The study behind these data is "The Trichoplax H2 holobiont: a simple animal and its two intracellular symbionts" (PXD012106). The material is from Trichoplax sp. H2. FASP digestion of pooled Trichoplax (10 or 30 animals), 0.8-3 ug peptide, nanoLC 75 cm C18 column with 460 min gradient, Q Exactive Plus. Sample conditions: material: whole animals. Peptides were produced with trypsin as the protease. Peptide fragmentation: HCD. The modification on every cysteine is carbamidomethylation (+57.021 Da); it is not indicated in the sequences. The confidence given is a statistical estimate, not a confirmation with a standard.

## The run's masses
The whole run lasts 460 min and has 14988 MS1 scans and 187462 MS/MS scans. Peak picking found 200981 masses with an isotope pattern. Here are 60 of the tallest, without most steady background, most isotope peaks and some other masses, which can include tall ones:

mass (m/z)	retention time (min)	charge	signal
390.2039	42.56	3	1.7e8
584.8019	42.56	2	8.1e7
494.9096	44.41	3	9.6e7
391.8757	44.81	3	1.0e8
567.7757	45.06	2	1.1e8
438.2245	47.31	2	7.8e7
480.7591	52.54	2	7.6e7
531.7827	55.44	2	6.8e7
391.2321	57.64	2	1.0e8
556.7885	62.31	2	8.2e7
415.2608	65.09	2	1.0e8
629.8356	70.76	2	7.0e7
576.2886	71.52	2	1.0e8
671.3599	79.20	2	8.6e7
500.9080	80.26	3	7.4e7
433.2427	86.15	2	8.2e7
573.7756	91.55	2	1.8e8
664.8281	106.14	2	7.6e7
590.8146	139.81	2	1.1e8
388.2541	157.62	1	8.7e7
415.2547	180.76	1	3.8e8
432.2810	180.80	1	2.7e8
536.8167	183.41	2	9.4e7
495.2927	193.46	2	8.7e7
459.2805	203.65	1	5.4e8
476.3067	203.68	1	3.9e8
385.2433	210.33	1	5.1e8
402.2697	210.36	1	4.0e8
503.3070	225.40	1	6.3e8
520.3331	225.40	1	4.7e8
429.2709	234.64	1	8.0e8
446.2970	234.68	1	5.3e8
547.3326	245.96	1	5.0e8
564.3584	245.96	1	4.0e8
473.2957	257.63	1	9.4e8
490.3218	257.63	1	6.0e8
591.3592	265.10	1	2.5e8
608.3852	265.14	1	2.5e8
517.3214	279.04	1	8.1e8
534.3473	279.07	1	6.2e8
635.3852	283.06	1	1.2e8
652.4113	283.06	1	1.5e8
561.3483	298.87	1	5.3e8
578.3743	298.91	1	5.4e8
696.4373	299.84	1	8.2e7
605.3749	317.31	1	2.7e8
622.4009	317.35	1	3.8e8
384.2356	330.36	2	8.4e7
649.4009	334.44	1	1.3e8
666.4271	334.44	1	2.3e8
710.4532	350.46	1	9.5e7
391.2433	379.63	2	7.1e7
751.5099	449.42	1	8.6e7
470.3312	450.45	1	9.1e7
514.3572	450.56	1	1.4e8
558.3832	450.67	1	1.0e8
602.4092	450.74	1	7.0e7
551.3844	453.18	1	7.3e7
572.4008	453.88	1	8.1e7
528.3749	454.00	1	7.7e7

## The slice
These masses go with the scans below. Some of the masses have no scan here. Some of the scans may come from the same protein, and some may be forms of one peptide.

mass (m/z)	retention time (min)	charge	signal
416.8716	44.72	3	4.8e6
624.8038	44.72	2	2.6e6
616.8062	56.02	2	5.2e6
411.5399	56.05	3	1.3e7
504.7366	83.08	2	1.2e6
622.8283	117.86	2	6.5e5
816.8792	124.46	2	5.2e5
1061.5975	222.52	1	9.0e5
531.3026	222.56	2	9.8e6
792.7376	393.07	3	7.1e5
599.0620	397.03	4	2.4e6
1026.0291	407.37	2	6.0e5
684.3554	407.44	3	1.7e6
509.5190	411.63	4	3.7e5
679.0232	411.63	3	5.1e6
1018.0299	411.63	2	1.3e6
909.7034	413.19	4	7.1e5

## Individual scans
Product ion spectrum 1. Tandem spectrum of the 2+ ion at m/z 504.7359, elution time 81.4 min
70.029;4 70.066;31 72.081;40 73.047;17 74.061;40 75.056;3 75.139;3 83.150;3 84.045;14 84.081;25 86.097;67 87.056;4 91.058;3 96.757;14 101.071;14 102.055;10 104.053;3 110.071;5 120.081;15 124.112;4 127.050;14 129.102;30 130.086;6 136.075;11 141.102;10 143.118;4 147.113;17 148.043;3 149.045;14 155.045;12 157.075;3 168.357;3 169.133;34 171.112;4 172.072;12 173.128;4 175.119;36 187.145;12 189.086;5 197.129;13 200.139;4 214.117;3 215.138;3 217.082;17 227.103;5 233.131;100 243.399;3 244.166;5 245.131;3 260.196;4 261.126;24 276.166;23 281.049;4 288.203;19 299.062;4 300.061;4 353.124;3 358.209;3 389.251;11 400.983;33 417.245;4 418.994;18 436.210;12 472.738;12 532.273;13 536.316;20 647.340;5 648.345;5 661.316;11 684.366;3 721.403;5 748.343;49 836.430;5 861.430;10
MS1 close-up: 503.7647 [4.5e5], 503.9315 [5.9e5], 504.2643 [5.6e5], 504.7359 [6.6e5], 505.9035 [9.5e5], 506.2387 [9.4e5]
Fragment assignments: 175.119 -> y1; 288.203 -> y2; 417.245 -> y3; 532.273 -> y4; 661.316 -> y5; 748.343 -> y6; 861.430 -> y7; 261.126 -> b2; 197.129 -> b2-CH4SO; 233.131 -> a2; 472.738 -> parent-CH4SO++; 84.045 -> immonium E-H2O; 86.097 -> immonium L/I; 102.055 -> immonium E; 104.053 -> immonium M
Sequences that fit:
1. M(+15.99)LSEDELR, 99%

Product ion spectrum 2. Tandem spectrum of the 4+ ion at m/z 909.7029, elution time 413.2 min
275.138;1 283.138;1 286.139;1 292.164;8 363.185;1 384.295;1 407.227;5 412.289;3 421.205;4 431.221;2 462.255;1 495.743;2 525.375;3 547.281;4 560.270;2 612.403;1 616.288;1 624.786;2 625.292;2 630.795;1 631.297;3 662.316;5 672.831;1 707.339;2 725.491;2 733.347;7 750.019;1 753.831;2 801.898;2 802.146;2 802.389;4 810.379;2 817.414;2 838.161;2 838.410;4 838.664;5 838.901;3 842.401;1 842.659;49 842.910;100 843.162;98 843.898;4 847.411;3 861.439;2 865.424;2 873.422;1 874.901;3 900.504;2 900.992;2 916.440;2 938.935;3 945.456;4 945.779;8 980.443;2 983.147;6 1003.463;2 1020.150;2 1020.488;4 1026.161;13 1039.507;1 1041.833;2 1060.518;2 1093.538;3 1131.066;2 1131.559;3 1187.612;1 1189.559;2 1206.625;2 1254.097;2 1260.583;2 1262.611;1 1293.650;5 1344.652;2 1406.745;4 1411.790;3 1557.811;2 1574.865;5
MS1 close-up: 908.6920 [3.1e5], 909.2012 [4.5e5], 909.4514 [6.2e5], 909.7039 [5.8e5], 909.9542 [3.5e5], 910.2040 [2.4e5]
Fragment assignments: 363.185 -> y3; 462.255 -> y4; 847.411 -> y8; 1260.583 -> y12; 630.795 -> y12++; 1039.507 -> y19++; 616.288 -> b11++; 1344.652 -> b12; 672.831 -> b12++; 945.456 -> b17++; 1131.066 -> b20++; 1187.612 -> b21++; 631.297 -> y12++ 13C; 1131.559 -> b20++ 13C
Sequences that fit:
1. MLSEDELRDAALLVFAN(+0.98)KQDLPNAMNAAEVTDK as its M+2 isotope, 40%
2. MLSEDELRDAALLVFANKQ(+0.98)DLPNAMNAAEVTDK as its M+2 isotope, 35%

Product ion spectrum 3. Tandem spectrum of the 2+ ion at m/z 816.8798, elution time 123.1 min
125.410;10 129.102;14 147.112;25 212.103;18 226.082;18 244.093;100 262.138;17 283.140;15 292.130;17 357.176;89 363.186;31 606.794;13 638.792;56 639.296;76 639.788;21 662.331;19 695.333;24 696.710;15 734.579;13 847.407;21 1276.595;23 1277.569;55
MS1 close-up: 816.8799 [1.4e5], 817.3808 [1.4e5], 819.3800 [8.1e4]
Fragment assignments: 147.112 -> y1; 262.138 -> y2; 363.186 -> y3; 662.331 -> y6; 847.407 -> y8; 638.792 -> y12++; 695.333 -> y13++; 244.093 -> b2; 357.176 -> b3; 129.102 -> y1-H2O; 606.794 -> y12-CH4SO++; 226.082 -> b2-H2O; 212.103 -> internal PN; 283.140 -> internal PNA; 639.296 -> y12++ 13C
Sequences that fit:
1. QDLPNAM(+15.99)NAAEVTDK, 99%

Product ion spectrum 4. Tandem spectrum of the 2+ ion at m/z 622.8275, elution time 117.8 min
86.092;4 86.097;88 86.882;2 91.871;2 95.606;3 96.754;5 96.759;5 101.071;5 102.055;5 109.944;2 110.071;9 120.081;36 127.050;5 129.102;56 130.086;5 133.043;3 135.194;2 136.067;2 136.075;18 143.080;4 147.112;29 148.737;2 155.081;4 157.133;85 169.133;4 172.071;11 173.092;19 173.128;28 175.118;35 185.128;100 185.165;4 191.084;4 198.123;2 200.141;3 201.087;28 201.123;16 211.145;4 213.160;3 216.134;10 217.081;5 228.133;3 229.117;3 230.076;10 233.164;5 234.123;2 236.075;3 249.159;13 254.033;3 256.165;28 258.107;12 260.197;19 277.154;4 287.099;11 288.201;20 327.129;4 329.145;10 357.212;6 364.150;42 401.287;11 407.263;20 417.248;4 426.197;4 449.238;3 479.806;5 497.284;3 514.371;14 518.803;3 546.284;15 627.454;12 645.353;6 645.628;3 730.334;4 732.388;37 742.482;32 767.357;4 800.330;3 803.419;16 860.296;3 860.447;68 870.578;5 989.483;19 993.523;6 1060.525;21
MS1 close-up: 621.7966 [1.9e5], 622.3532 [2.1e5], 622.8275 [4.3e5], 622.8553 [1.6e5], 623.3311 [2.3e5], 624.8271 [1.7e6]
Fragment assignments: 175.118 -> y1; 288.201 -> y2; 417.248 -> y3; 546.284 -> y4; 645.353 -> y5; 732.388 -> y6; 803.419 -> y7; 860.447 -> y8; 989.483 -> y9; 1060.525 -> y10; 185.128 -> b2; 256.165 -> b3; 157.133 -> a2; 173.092 -> internal AE-CO; 201.087 -> internal AE; 201.123 -> internal VE-CO; 229.117 -> internal VE; 258.107 -> internal AEG; 329.145 -> internal AEGA; 86.097 -> immonium L/I; 102.055 -> immonium E
Sequences that fit:
1. ALAEGASVEEIR, 99%
Probable second peptide in the scan: GNDSKDIIILR, charge 2, m/z 622.35; its peaks: 172.071 -> b2; 287.099 -> b3; 401.287 -> y3; 514.371 -> y4; 627.454 -> y5; 730.334 -> b7; 742.482 -> y6; 870.578 -> y7

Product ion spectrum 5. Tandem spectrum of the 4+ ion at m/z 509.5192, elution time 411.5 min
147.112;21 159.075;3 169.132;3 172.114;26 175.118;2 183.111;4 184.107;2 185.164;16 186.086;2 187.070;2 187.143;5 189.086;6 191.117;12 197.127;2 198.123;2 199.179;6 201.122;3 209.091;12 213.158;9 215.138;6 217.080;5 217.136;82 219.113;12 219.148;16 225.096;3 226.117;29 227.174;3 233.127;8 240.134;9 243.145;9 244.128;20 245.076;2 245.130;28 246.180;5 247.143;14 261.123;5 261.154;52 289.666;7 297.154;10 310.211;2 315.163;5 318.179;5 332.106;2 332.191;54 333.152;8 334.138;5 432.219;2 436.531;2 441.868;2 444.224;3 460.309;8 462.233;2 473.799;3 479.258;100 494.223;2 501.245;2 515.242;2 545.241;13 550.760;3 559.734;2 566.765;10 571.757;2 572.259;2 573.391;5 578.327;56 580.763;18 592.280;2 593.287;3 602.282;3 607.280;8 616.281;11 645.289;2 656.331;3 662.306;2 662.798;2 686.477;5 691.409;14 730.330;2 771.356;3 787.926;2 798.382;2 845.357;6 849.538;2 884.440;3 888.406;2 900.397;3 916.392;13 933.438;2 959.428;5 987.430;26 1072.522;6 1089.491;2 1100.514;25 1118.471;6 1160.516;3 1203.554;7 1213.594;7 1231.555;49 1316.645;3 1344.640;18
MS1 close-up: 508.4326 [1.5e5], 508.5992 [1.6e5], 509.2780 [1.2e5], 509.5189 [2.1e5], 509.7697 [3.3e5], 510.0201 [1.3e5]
Fragment assignments: 147.112 -> y1; 261.154 -> y2; 332.191 -> y3; 479.258 -> y4; 240.134 -> y4++; 578.327 -> y5; 289.666 -> y5++; 691.409 -> y6; 787.926 -> y14++; 245.130 -> b2; 1089.491 -> b9; 545.241 -> b9++; 1160.516 -> b10; 580.763 -> b10++; 1231.555 -> b11; 616.281 -> b11++; 1344.640 -> b12; 243.145 -> y2-H2O; 244.128 -> y2-NH3; 315.163 -> y3-NH3; 462.233 -> y4-NH3; 571.757 -> b10-H2O++; 607.280 -> b11-H2O++; 217.136 -> a2; 1203.554 -> a11; 1316.645 -> a12; 159.075 -> internal DA-CO; 183.111 -> internal LS-H2O; 185.164 -> internal LV-CO; 186.086 -> internal AN; 187.070 -> internal DA; 189.086 -> internal SE-CO; 191.117 -> internal FA-CO; 199.179 -> internal LL-CO; 201.122 -> internal LS; 213.158 -> internal LV; 217.080 -> internal SE; 219.113 -> internal FA; 219.148 -> internal VF-CO; 227.174 -> internal LL; 245.076 -> internal ED; 247.143 -> internal VF; 318.179 -> internal VFA; 332.106 -> internal SED; 333.152 -> internal FAN; 432.219 -> internal VFAN; 572.259 -> b10-H2O++ 13C
Sequences that fit:
1. MLSEDELRDAALLVFANK, 99%

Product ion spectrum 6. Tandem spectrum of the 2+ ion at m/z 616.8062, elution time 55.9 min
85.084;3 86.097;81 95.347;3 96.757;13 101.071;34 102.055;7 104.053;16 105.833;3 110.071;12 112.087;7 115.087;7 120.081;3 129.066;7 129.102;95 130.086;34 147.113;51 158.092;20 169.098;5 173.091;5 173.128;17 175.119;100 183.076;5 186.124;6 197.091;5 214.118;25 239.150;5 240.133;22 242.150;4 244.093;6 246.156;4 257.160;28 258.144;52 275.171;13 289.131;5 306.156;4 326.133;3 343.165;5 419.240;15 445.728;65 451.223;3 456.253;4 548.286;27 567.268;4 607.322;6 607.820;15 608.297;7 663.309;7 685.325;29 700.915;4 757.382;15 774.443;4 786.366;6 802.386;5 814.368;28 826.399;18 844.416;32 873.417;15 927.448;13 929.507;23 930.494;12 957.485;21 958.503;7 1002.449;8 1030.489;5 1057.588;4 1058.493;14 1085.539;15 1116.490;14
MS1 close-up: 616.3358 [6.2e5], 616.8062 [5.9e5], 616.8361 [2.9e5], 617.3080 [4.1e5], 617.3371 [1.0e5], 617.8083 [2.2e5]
Fragment assignments: 175.119 -> y1; 306.156 -> y2; 419.240 -> y3; 548.286 -> y4; 663.309 -> y5; 445.728 -> y7++; 567.268 -> y9++; 214.118 -> b2; 343.165 -> b3; 685.325 -> b6; 814.368 -> b7; 927.448 -> b8; 1058.493 -> b9; 158.092 -> y1-NH3; 289.131 -> y2-NH3; 802.386 -> y6-NH3; 873.417 -> y7-NH3; 1002.449 -> y8-NH3; 1116.490 -> y9-NH3; 197.091 -> b2-NH3; 326.133 -> b3-NH3; 186.124 -> a2; 608.297 -> parent-NH3++; 244.093 -> internal NE; 86.097 -> immonium L/I; 102.055 -> immonium E; 104.053 -> immonium M; 112.087 -> immonium R-NH3
Sequences that fit:
1. VNEARDELMR, 99%

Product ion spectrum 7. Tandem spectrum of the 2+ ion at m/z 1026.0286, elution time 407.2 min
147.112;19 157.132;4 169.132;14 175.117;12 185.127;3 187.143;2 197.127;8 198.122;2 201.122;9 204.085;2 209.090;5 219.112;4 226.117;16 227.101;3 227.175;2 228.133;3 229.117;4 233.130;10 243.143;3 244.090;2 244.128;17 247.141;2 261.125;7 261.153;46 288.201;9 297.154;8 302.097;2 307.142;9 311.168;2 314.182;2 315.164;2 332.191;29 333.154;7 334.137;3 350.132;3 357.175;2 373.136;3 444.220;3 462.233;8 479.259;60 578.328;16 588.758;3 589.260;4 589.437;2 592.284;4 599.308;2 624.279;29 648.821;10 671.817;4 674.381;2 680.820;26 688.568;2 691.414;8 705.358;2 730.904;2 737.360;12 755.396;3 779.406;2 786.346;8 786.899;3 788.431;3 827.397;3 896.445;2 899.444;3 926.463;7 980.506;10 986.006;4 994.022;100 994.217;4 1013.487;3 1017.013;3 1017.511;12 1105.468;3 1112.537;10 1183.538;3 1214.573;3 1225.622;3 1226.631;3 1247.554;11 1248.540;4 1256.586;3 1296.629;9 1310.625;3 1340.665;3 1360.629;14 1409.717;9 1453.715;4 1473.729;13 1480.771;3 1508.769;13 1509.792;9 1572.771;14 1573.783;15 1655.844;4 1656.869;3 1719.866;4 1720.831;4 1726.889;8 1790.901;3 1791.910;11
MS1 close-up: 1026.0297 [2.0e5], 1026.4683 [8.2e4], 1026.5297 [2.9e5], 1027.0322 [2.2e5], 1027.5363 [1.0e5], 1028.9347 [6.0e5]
Against scan 5, this peptide measures about 15.99 Da heavier. Shared peaks include that scan's y1, y2, y3, y4, y5 and y6. Moved by the same mass, divided by the ion's charge: scan 5's b2 to 261.125, b9 to 1105.468, b10++ to 588.758, b11 to 1247.554, b11++ to 624.279.
Fragment assignments: 147.112 -> y1; 261.153 -> y2; 332.191 -> y3; 479.259 -> y4; 578.328 -> y5; 691.414 -> y6; 261.125 -> b2; 1105.468 -> b9; 588.758 -> b10++; 1247.554 -> b11; 624.279 -> b11++; 1360.629 -> b12; 680.820 -> b12++; 1473.729 -> b13; 737.360 -> b13++; 1572.771 -> b14; 786.899 -> b14++; 1719.866 -> b15; 1790.901 -> b16; 243.143 -> y2-H2O; 244.128 -> y2-NH3; 314.182 -> y3-H2O; 315.164 -> y3-NH3; 462.233 -> y4-NH3; 674.381 -> y6-NH3; 779.406 -> y14-NH3++; 197.127 -> b2-CH4SO; 1296.629 -> b12-CH4SO; 671.817 -> b12-H2O++; 1409.717 -> b13-CH4SO; 1726.889 -> b16-CH4SO; 233.130 -> a2; 994.022 -> parent-CH4SO++; 1017.013 -> parent-H2O++; 1017.511 -> parent-NH3++; 157.132 -> internal AL-CO; 185.127 -> internal AL; 201.122 -> internal LS; 219.112 -> internal FA; 227.175 -> internal LL; 247.141 -> internal VF; 333.154 -> internal FAN; 589.260 -> b10++ 13C; 1573.783 -> b14 13C
Sequences that fit:
1. M(+15.99)LSEDELRDAALLVFANK, 99%

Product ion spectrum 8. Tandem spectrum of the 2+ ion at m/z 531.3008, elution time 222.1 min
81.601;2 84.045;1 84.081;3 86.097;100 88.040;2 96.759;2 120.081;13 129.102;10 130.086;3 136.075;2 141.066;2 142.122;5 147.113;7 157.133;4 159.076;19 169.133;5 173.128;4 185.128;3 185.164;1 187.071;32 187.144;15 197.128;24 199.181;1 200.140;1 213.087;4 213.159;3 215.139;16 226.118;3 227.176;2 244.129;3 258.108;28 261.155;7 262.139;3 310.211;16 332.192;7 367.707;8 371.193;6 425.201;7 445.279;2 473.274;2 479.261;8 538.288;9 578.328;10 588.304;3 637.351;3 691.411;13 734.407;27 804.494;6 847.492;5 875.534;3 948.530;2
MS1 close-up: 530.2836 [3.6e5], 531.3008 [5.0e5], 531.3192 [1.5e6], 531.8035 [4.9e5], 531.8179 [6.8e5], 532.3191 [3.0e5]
Compared with scan 5, the neutral mass is about 973.46 Da lighter. The peaks in common include scan 5's y1, y2, y3, y4, y5 and y6.
Fragment assignments: 147.113 -> y1; 261.155 -> y2; 332.192 -> y3; 479.261 -> y4; 578.328 -> y5; 691.411 -> y6; 804.494 -> y7; 875.534 -> y8; 187.071 -> b2; 258.108 -> b3; 371.193 -> b4; 129.102 -> y1-H2O; 130.086 -> y1-NH3; 244.129 -> y2-NH3; 88.040 -> a1; 159.076 -> a2; 157.133 -> internal AL-CO; 185.128 -> internal AL; 185.164 -> internal LV-CO; 199.181 -> internal LL-CO; 213.159 -> internal LV; 227.176 -> internal LL; 84.081 -> immonium K-NH3; 86.097 -> immonium L/I; 120.081 -> immonium F
Sequences that fit:
1. DAALLVFANK, 99%

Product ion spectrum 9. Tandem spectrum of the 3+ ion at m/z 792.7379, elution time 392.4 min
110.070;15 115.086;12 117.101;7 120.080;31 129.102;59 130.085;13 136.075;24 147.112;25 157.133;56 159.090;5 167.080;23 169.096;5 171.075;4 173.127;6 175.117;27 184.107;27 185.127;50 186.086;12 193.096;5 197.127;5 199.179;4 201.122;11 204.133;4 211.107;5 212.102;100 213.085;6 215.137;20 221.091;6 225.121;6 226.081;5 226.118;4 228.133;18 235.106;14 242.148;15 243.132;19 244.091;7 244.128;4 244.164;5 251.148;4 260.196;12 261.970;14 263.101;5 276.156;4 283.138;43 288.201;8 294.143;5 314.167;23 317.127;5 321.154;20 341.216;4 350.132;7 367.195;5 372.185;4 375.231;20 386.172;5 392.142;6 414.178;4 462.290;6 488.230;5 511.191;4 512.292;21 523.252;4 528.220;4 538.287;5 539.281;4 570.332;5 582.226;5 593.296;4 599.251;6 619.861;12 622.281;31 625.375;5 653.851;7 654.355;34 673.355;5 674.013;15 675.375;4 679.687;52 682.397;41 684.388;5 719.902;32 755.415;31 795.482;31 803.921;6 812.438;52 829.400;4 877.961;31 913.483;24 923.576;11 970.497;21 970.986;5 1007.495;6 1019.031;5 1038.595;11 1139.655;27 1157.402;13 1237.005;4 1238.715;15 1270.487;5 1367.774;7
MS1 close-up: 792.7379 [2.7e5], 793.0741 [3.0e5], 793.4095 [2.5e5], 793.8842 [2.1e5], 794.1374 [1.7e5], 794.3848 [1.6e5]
Fragment assignments: 175.117 -> y1; 288.201 -> y2; 375.231 -> y3; 512.292 -> y4; 625.375 -> y5; 682.397 -> y6; 795.482 -> y7; 923.576 -> y8; 462.290 -> y8++; 1038.595 -> y9; 1139.655 -> y10; 570.332 -> y10++; 1238.715 -> y11; 619.861 -> y11++; 1367.774 -> y12; 684.388 -> y12++; 719.902 -> y13++; 755.415 -> y14++; 812.438 -> y15++; 877.961 -> y16++; 913.483 -> y17++; 970.497 -> y18++; 1019.031 -> y19++; 679.687 -> y19+++; 622.281 -> b6; 675.375 -> y12-H2O++; 803.921 -> y15-NH3++; 283.138 -> internal PNA; 317.127 -> internal NAM; 414.178 -> internal PNAM; 528.220 -> internal PNAMN; 110.070 -> immonium H
Sequences that fit:
1. (-17.03)-QDLPNAMNAAEVTDKLGLHSLR, 99%

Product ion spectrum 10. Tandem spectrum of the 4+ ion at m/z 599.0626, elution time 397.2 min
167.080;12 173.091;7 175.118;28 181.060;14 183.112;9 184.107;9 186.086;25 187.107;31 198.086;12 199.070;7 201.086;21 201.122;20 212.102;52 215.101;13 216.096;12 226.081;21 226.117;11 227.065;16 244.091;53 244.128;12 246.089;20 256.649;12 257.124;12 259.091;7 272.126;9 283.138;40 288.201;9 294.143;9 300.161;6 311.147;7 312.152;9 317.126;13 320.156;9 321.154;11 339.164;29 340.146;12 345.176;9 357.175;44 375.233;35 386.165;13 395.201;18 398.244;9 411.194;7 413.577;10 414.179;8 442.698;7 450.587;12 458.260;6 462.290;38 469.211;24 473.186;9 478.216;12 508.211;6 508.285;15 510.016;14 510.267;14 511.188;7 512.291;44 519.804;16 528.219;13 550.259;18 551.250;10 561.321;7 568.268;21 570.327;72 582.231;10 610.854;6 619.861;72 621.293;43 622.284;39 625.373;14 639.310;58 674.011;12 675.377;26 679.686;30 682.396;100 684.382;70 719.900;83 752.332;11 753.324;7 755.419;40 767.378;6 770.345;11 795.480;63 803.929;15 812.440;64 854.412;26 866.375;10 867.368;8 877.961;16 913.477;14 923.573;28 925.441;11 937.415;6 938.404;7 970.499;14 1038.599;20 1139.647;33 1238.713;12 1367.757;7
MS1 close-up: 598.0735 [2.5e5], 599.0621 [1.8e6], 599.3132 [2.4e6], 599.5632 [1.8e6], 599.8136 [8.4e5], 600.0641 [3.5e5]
Relative to scan 9, the neutral mass is about 17.03 Da heavier. Shared peaks include that scan's y12++, y13++, y14++, y15++, y16++, y17++, y18++ and y19+++. Moved by the same mass: scan 9's b6 to 639.310.
Fragment assignments: 175.118 -> y1; 288.201 -> y2; 375.233 -> y3; 512.291 -> y4; 256.649 -> y4++; 625.373 -> y5; 682.396 -> y6; 795.480 -> y7; 398.244 -> y7++; 923.573 -> y8; 462.290 -> y8++; 1038.599 -> y9; 519.804 -> y9++; 1139.647 -> y10; 570.327 -> y10++; 1238.713 -> y11; 619.861 -> y11++; 413.577 -> y11+++; 1367.757 -> y12; 684.382 -> y12++; 719.900 -> y13++; 755.419 -> y14++; 812.440 -> y15++; 877.961 -> y16++; 913.477 -> y17++; 970.499 -> y18++; 679.686 -> y19+++; 510.016 -> y19++++; 244.091 -> b2; 357.175 -> b3; 568.268 -> b5; 639.310 -> b6; 770.345 -> b7; 561.321 -> y10-H2O++; 610.854 -> y11-H2O++; 675.377 -> y12-H2O++; 803.929 -> y15-NH3++; 226.081 -> b2-H2O; 227.065 -> b2-NH3; 339.164 -> b3-H2O; 340.146 -> b3-NH3; 550.259 -> b5-H2O; 621.293 -> b6-H2O; 622.284 -> b6-NH3; 752.332 -> b7-H2O; 753.324 -> b7-NH3; 866.375 -> b8-H2O; 867.368 -> b8-NH3; 937.415 -> b9-H2O; 938.404 -> b9-NH3; 216.096 -> a2; 173.091 -> internal AE-CO; 183.112 -> internal VT-H2O; 184.107 -> internal PN-CO; 186.086 -> internal NA; 201.086 -> internal AE; 201.122 -> internal VT; 212.102 -> internal PN; 244.128 -> internal DK; 246.089 -> internal MN; 257.124 -> internal NAA; 283.138 -> internal PNA; 317.126 -> internal NAM; 345.176 -> internal TDK; 386.165 -> internal NAAE; 414.179 -> internal PNAM; 458.260 -> internal TDKL; 528.219 -> internal PNAMN; 510.267 -> y19++++ 13C
Sequences that fit:
1. QDLPNAMNAAEVTDKLGLHSLR, 99%
Probable second peptide in the scan: DVEEIGNLASQMLGYR, charge 3, m/z 598.96; its peaks: 215.101 -> b2; 395.201 -> y3; 473.186 -> b4; 508.285 -> y4; 767.378 -> y6; 854.412 -> y7

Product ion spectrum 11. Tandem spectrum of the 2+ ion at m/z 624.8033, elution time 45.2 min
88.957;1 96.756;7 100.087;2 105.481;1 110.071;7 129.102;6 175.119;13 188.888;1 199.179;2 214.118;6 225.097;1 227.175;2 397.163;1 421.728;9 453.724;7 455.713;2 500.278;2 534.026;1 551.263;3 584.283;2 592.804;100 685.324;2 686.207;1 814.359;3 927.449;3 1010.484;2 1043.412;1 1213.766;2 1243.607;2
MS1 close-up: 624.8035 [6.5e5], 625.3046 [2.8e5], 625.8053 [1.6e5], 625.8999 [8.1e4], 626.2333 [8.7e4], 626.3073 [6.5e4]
Relative to scan 6, the neutral mass is about 15.99 Da heavier. Recurring here: that scan's b2, b6, b7, b8 and y1. Moved by the same mass, divided by the ion's charge: that scan's y7++ to 453.724.
Fragment assignments: 175.119 -> y1; 453.724 -> y7++; 214.118 -> b2; 685.324 -> b6; 814.359 -> b7; 927.449 -> b8; 500.278 -> y4-CH4SO; 421.728 -> y7-CH4SO++; 455.713 -> b8-NH3++; 1010.484 -> b9-CH4SO; 592.804 -> parent-CH4SO++
Sequences that fit:
1. VNEARDELM(+15.99)R, 99%

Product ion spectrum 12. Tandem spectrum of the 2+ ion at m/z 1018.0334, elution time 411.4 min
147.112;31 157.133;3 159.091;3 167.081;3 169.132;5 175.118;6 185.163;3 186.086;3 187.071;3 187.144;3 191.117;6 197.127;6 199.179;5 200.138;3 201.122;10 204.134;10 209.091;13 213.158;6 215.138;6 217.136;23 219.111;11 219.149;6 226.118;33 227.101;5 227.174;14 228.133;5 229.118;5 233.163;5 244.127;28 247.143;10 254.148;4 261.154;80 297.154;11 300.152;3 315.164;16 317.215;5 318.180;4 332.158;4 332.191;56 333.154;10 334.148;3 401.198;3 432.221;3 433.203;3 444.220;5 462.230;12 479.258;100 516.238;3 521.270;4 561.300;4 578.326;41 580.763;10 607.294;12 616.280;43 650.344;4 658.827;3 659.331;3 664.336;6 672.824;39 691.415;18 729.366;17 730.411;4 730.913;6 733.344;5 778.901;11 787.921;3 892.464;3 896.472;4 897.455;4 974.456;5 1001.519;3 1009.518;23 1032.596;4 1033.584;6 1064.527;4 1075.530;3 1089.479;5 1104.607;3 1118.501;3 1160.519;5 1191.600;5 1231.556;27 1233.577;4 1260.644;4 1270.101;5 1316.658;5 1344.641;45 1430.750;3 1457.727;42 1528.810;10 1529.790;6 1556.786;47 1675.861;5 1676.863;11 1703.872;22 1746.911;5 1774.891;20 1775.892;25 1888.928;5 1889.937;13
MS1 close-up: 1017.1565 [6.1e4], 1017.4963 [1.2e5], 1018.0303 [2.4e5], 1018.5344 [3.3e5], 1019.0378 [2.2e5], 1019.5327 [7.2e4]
The same neutral mass as scan 5, at another charge and at about the same time. Shared peaks include scan 5's b12, y1, y2, y3, y4, y5, y6 and y14++.
Fragment assignments: 147.112 -> y1; 261.154 -> y2; 332.191 -> y3; 479.258 -> y4; 578.326 -> y5; 691.415 -> y6; 730.411 -> y13++; 787.921 -> y14++; 332.158 -> b3; 974.456 -> b8; 1089.479 -> b9; 1160.519 -> b10; 580.763 -> b10++; 1231.556 -> b11; 616.280 -> b11++; 1344.641 -> b12; 672.824 -> b12++; 1457.727 -> b13; 729.366 -> b13++; 1556.786 -> b14; 778.901 -> b14++; 1703.872 -> b15; 1774.891 -> b16; 1888.928 -> b17; 244.127 -> y2-NH3; 315.164 -> y3-NH3; 462.230 -> y4-NH3; 561.300 -> y5-NH3; 217.136 -> a2; 1675.861 -> a15; 1009.518 -> parent-NH3++; 185.163 -> internal LV-CO; 186.086 -> internal AN; 187.071 -> internal DA; 191.117 -> internal FA-CO; 199.179 -> internal LL-CO; 201.122 -> internal LS; 213.158 -> internal LV; 219.111 -> internal FA; 219.149 -> internal VF-CO; 227.174 -> internal LL; 247.143 -> internal VF; 318.180 -> internal VFA; 333.154 -> internal FAN; 432.221 -> internal VFAN; 730.913 -> y13++ 13C; 1676.863 -> a15 13C; 1775.892 -> b16 13C
Sequences that fit:
1. MLSEDELRDAALLVFANK, 99%

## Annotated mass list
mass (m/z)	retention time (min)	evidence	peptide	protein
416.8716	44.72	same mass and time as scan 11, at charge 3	VNEARDELM(+15.99)R	ADP-ribosylation factor (B3RQZ1)
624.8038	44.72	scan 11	VNEARDELM(+15.99)R	ADP-ribosylation factor (B3RQZ1)
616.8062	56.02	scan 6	VNEARDELMR	ADP-ribosylation factor (B3RQZ1)
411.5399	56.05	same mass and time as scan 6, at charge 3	VNEARDELMR	ADP-ribosylation factor (B3RQZ1)
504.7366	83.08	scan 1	M(+15.99)LSEDELR	ADP-ribosylation factor (B3RQZ1)
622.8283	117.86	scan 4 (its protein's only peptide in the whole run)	ALAEGASVEEIR	TBC1 domain family member 23 (B3S7P0) (rests on one peptide)
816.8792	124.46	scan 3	QDLPNAM(+15.99)NAAEVTDK	ADP-ribosylation factor (B3RQZ1)
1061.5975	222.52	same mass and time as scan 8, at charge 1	DAALLVFANK	ADP-ribosylation factor (B3RQZ1)
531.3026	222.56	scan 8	DAALLVFANK	ADP-ribosylation factor (B3RQZ1)
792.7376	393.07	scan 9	(-17.03)-QDLPNAMNAAEVTDKLGLHSLR	ADP-ribosylation factor (B3RQZ1)
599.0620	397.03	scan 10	QDLPNAMNAAEVTDKLGLHSLR	ADP-ribosylation factor (B3RQZ1)
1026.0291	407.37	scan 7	M(+15.99)LSEDELRDAALLVFANK	ADP-ribosylation factor (B3RQZ1)
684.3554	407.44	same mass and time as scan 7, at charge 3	M(+15.99)LSEDELRDAALLVFANK	ADP-ribosylation factor (B3RQZ1)
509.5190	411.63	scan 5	MLSEDELRDAALLVFANK	ADP-ribosylation factor (B3RQZ1)
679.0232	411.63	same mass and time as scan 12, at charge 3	MLSEDELRDAALLVFANK	ADP-ribosylation factor (B3RQZ1)
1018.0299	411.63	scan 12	MLSEDELRDAALLVFANK	ADP-ribosylation factor (B3RQZ1)
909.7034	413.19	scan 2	MLSEDELRDAALLVFAN(+0.98)KQDLPNAMNAAEVTDK as its M+2 isotope (only a guess)	ADP-ribosylation factor (B3RQZ1), if the peptide is right

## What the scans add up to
- Scans 1, 3, 5, 6, 7, 8, 9, 10, 11 and 12: 6 peptides of ADP-ribosylation factor (TRIADDRAFT_63238, B3RQZ1, Trichoplax adhaerens). These scans cover residues 100-149 of its 181 residues. Scan 2 may belong here too.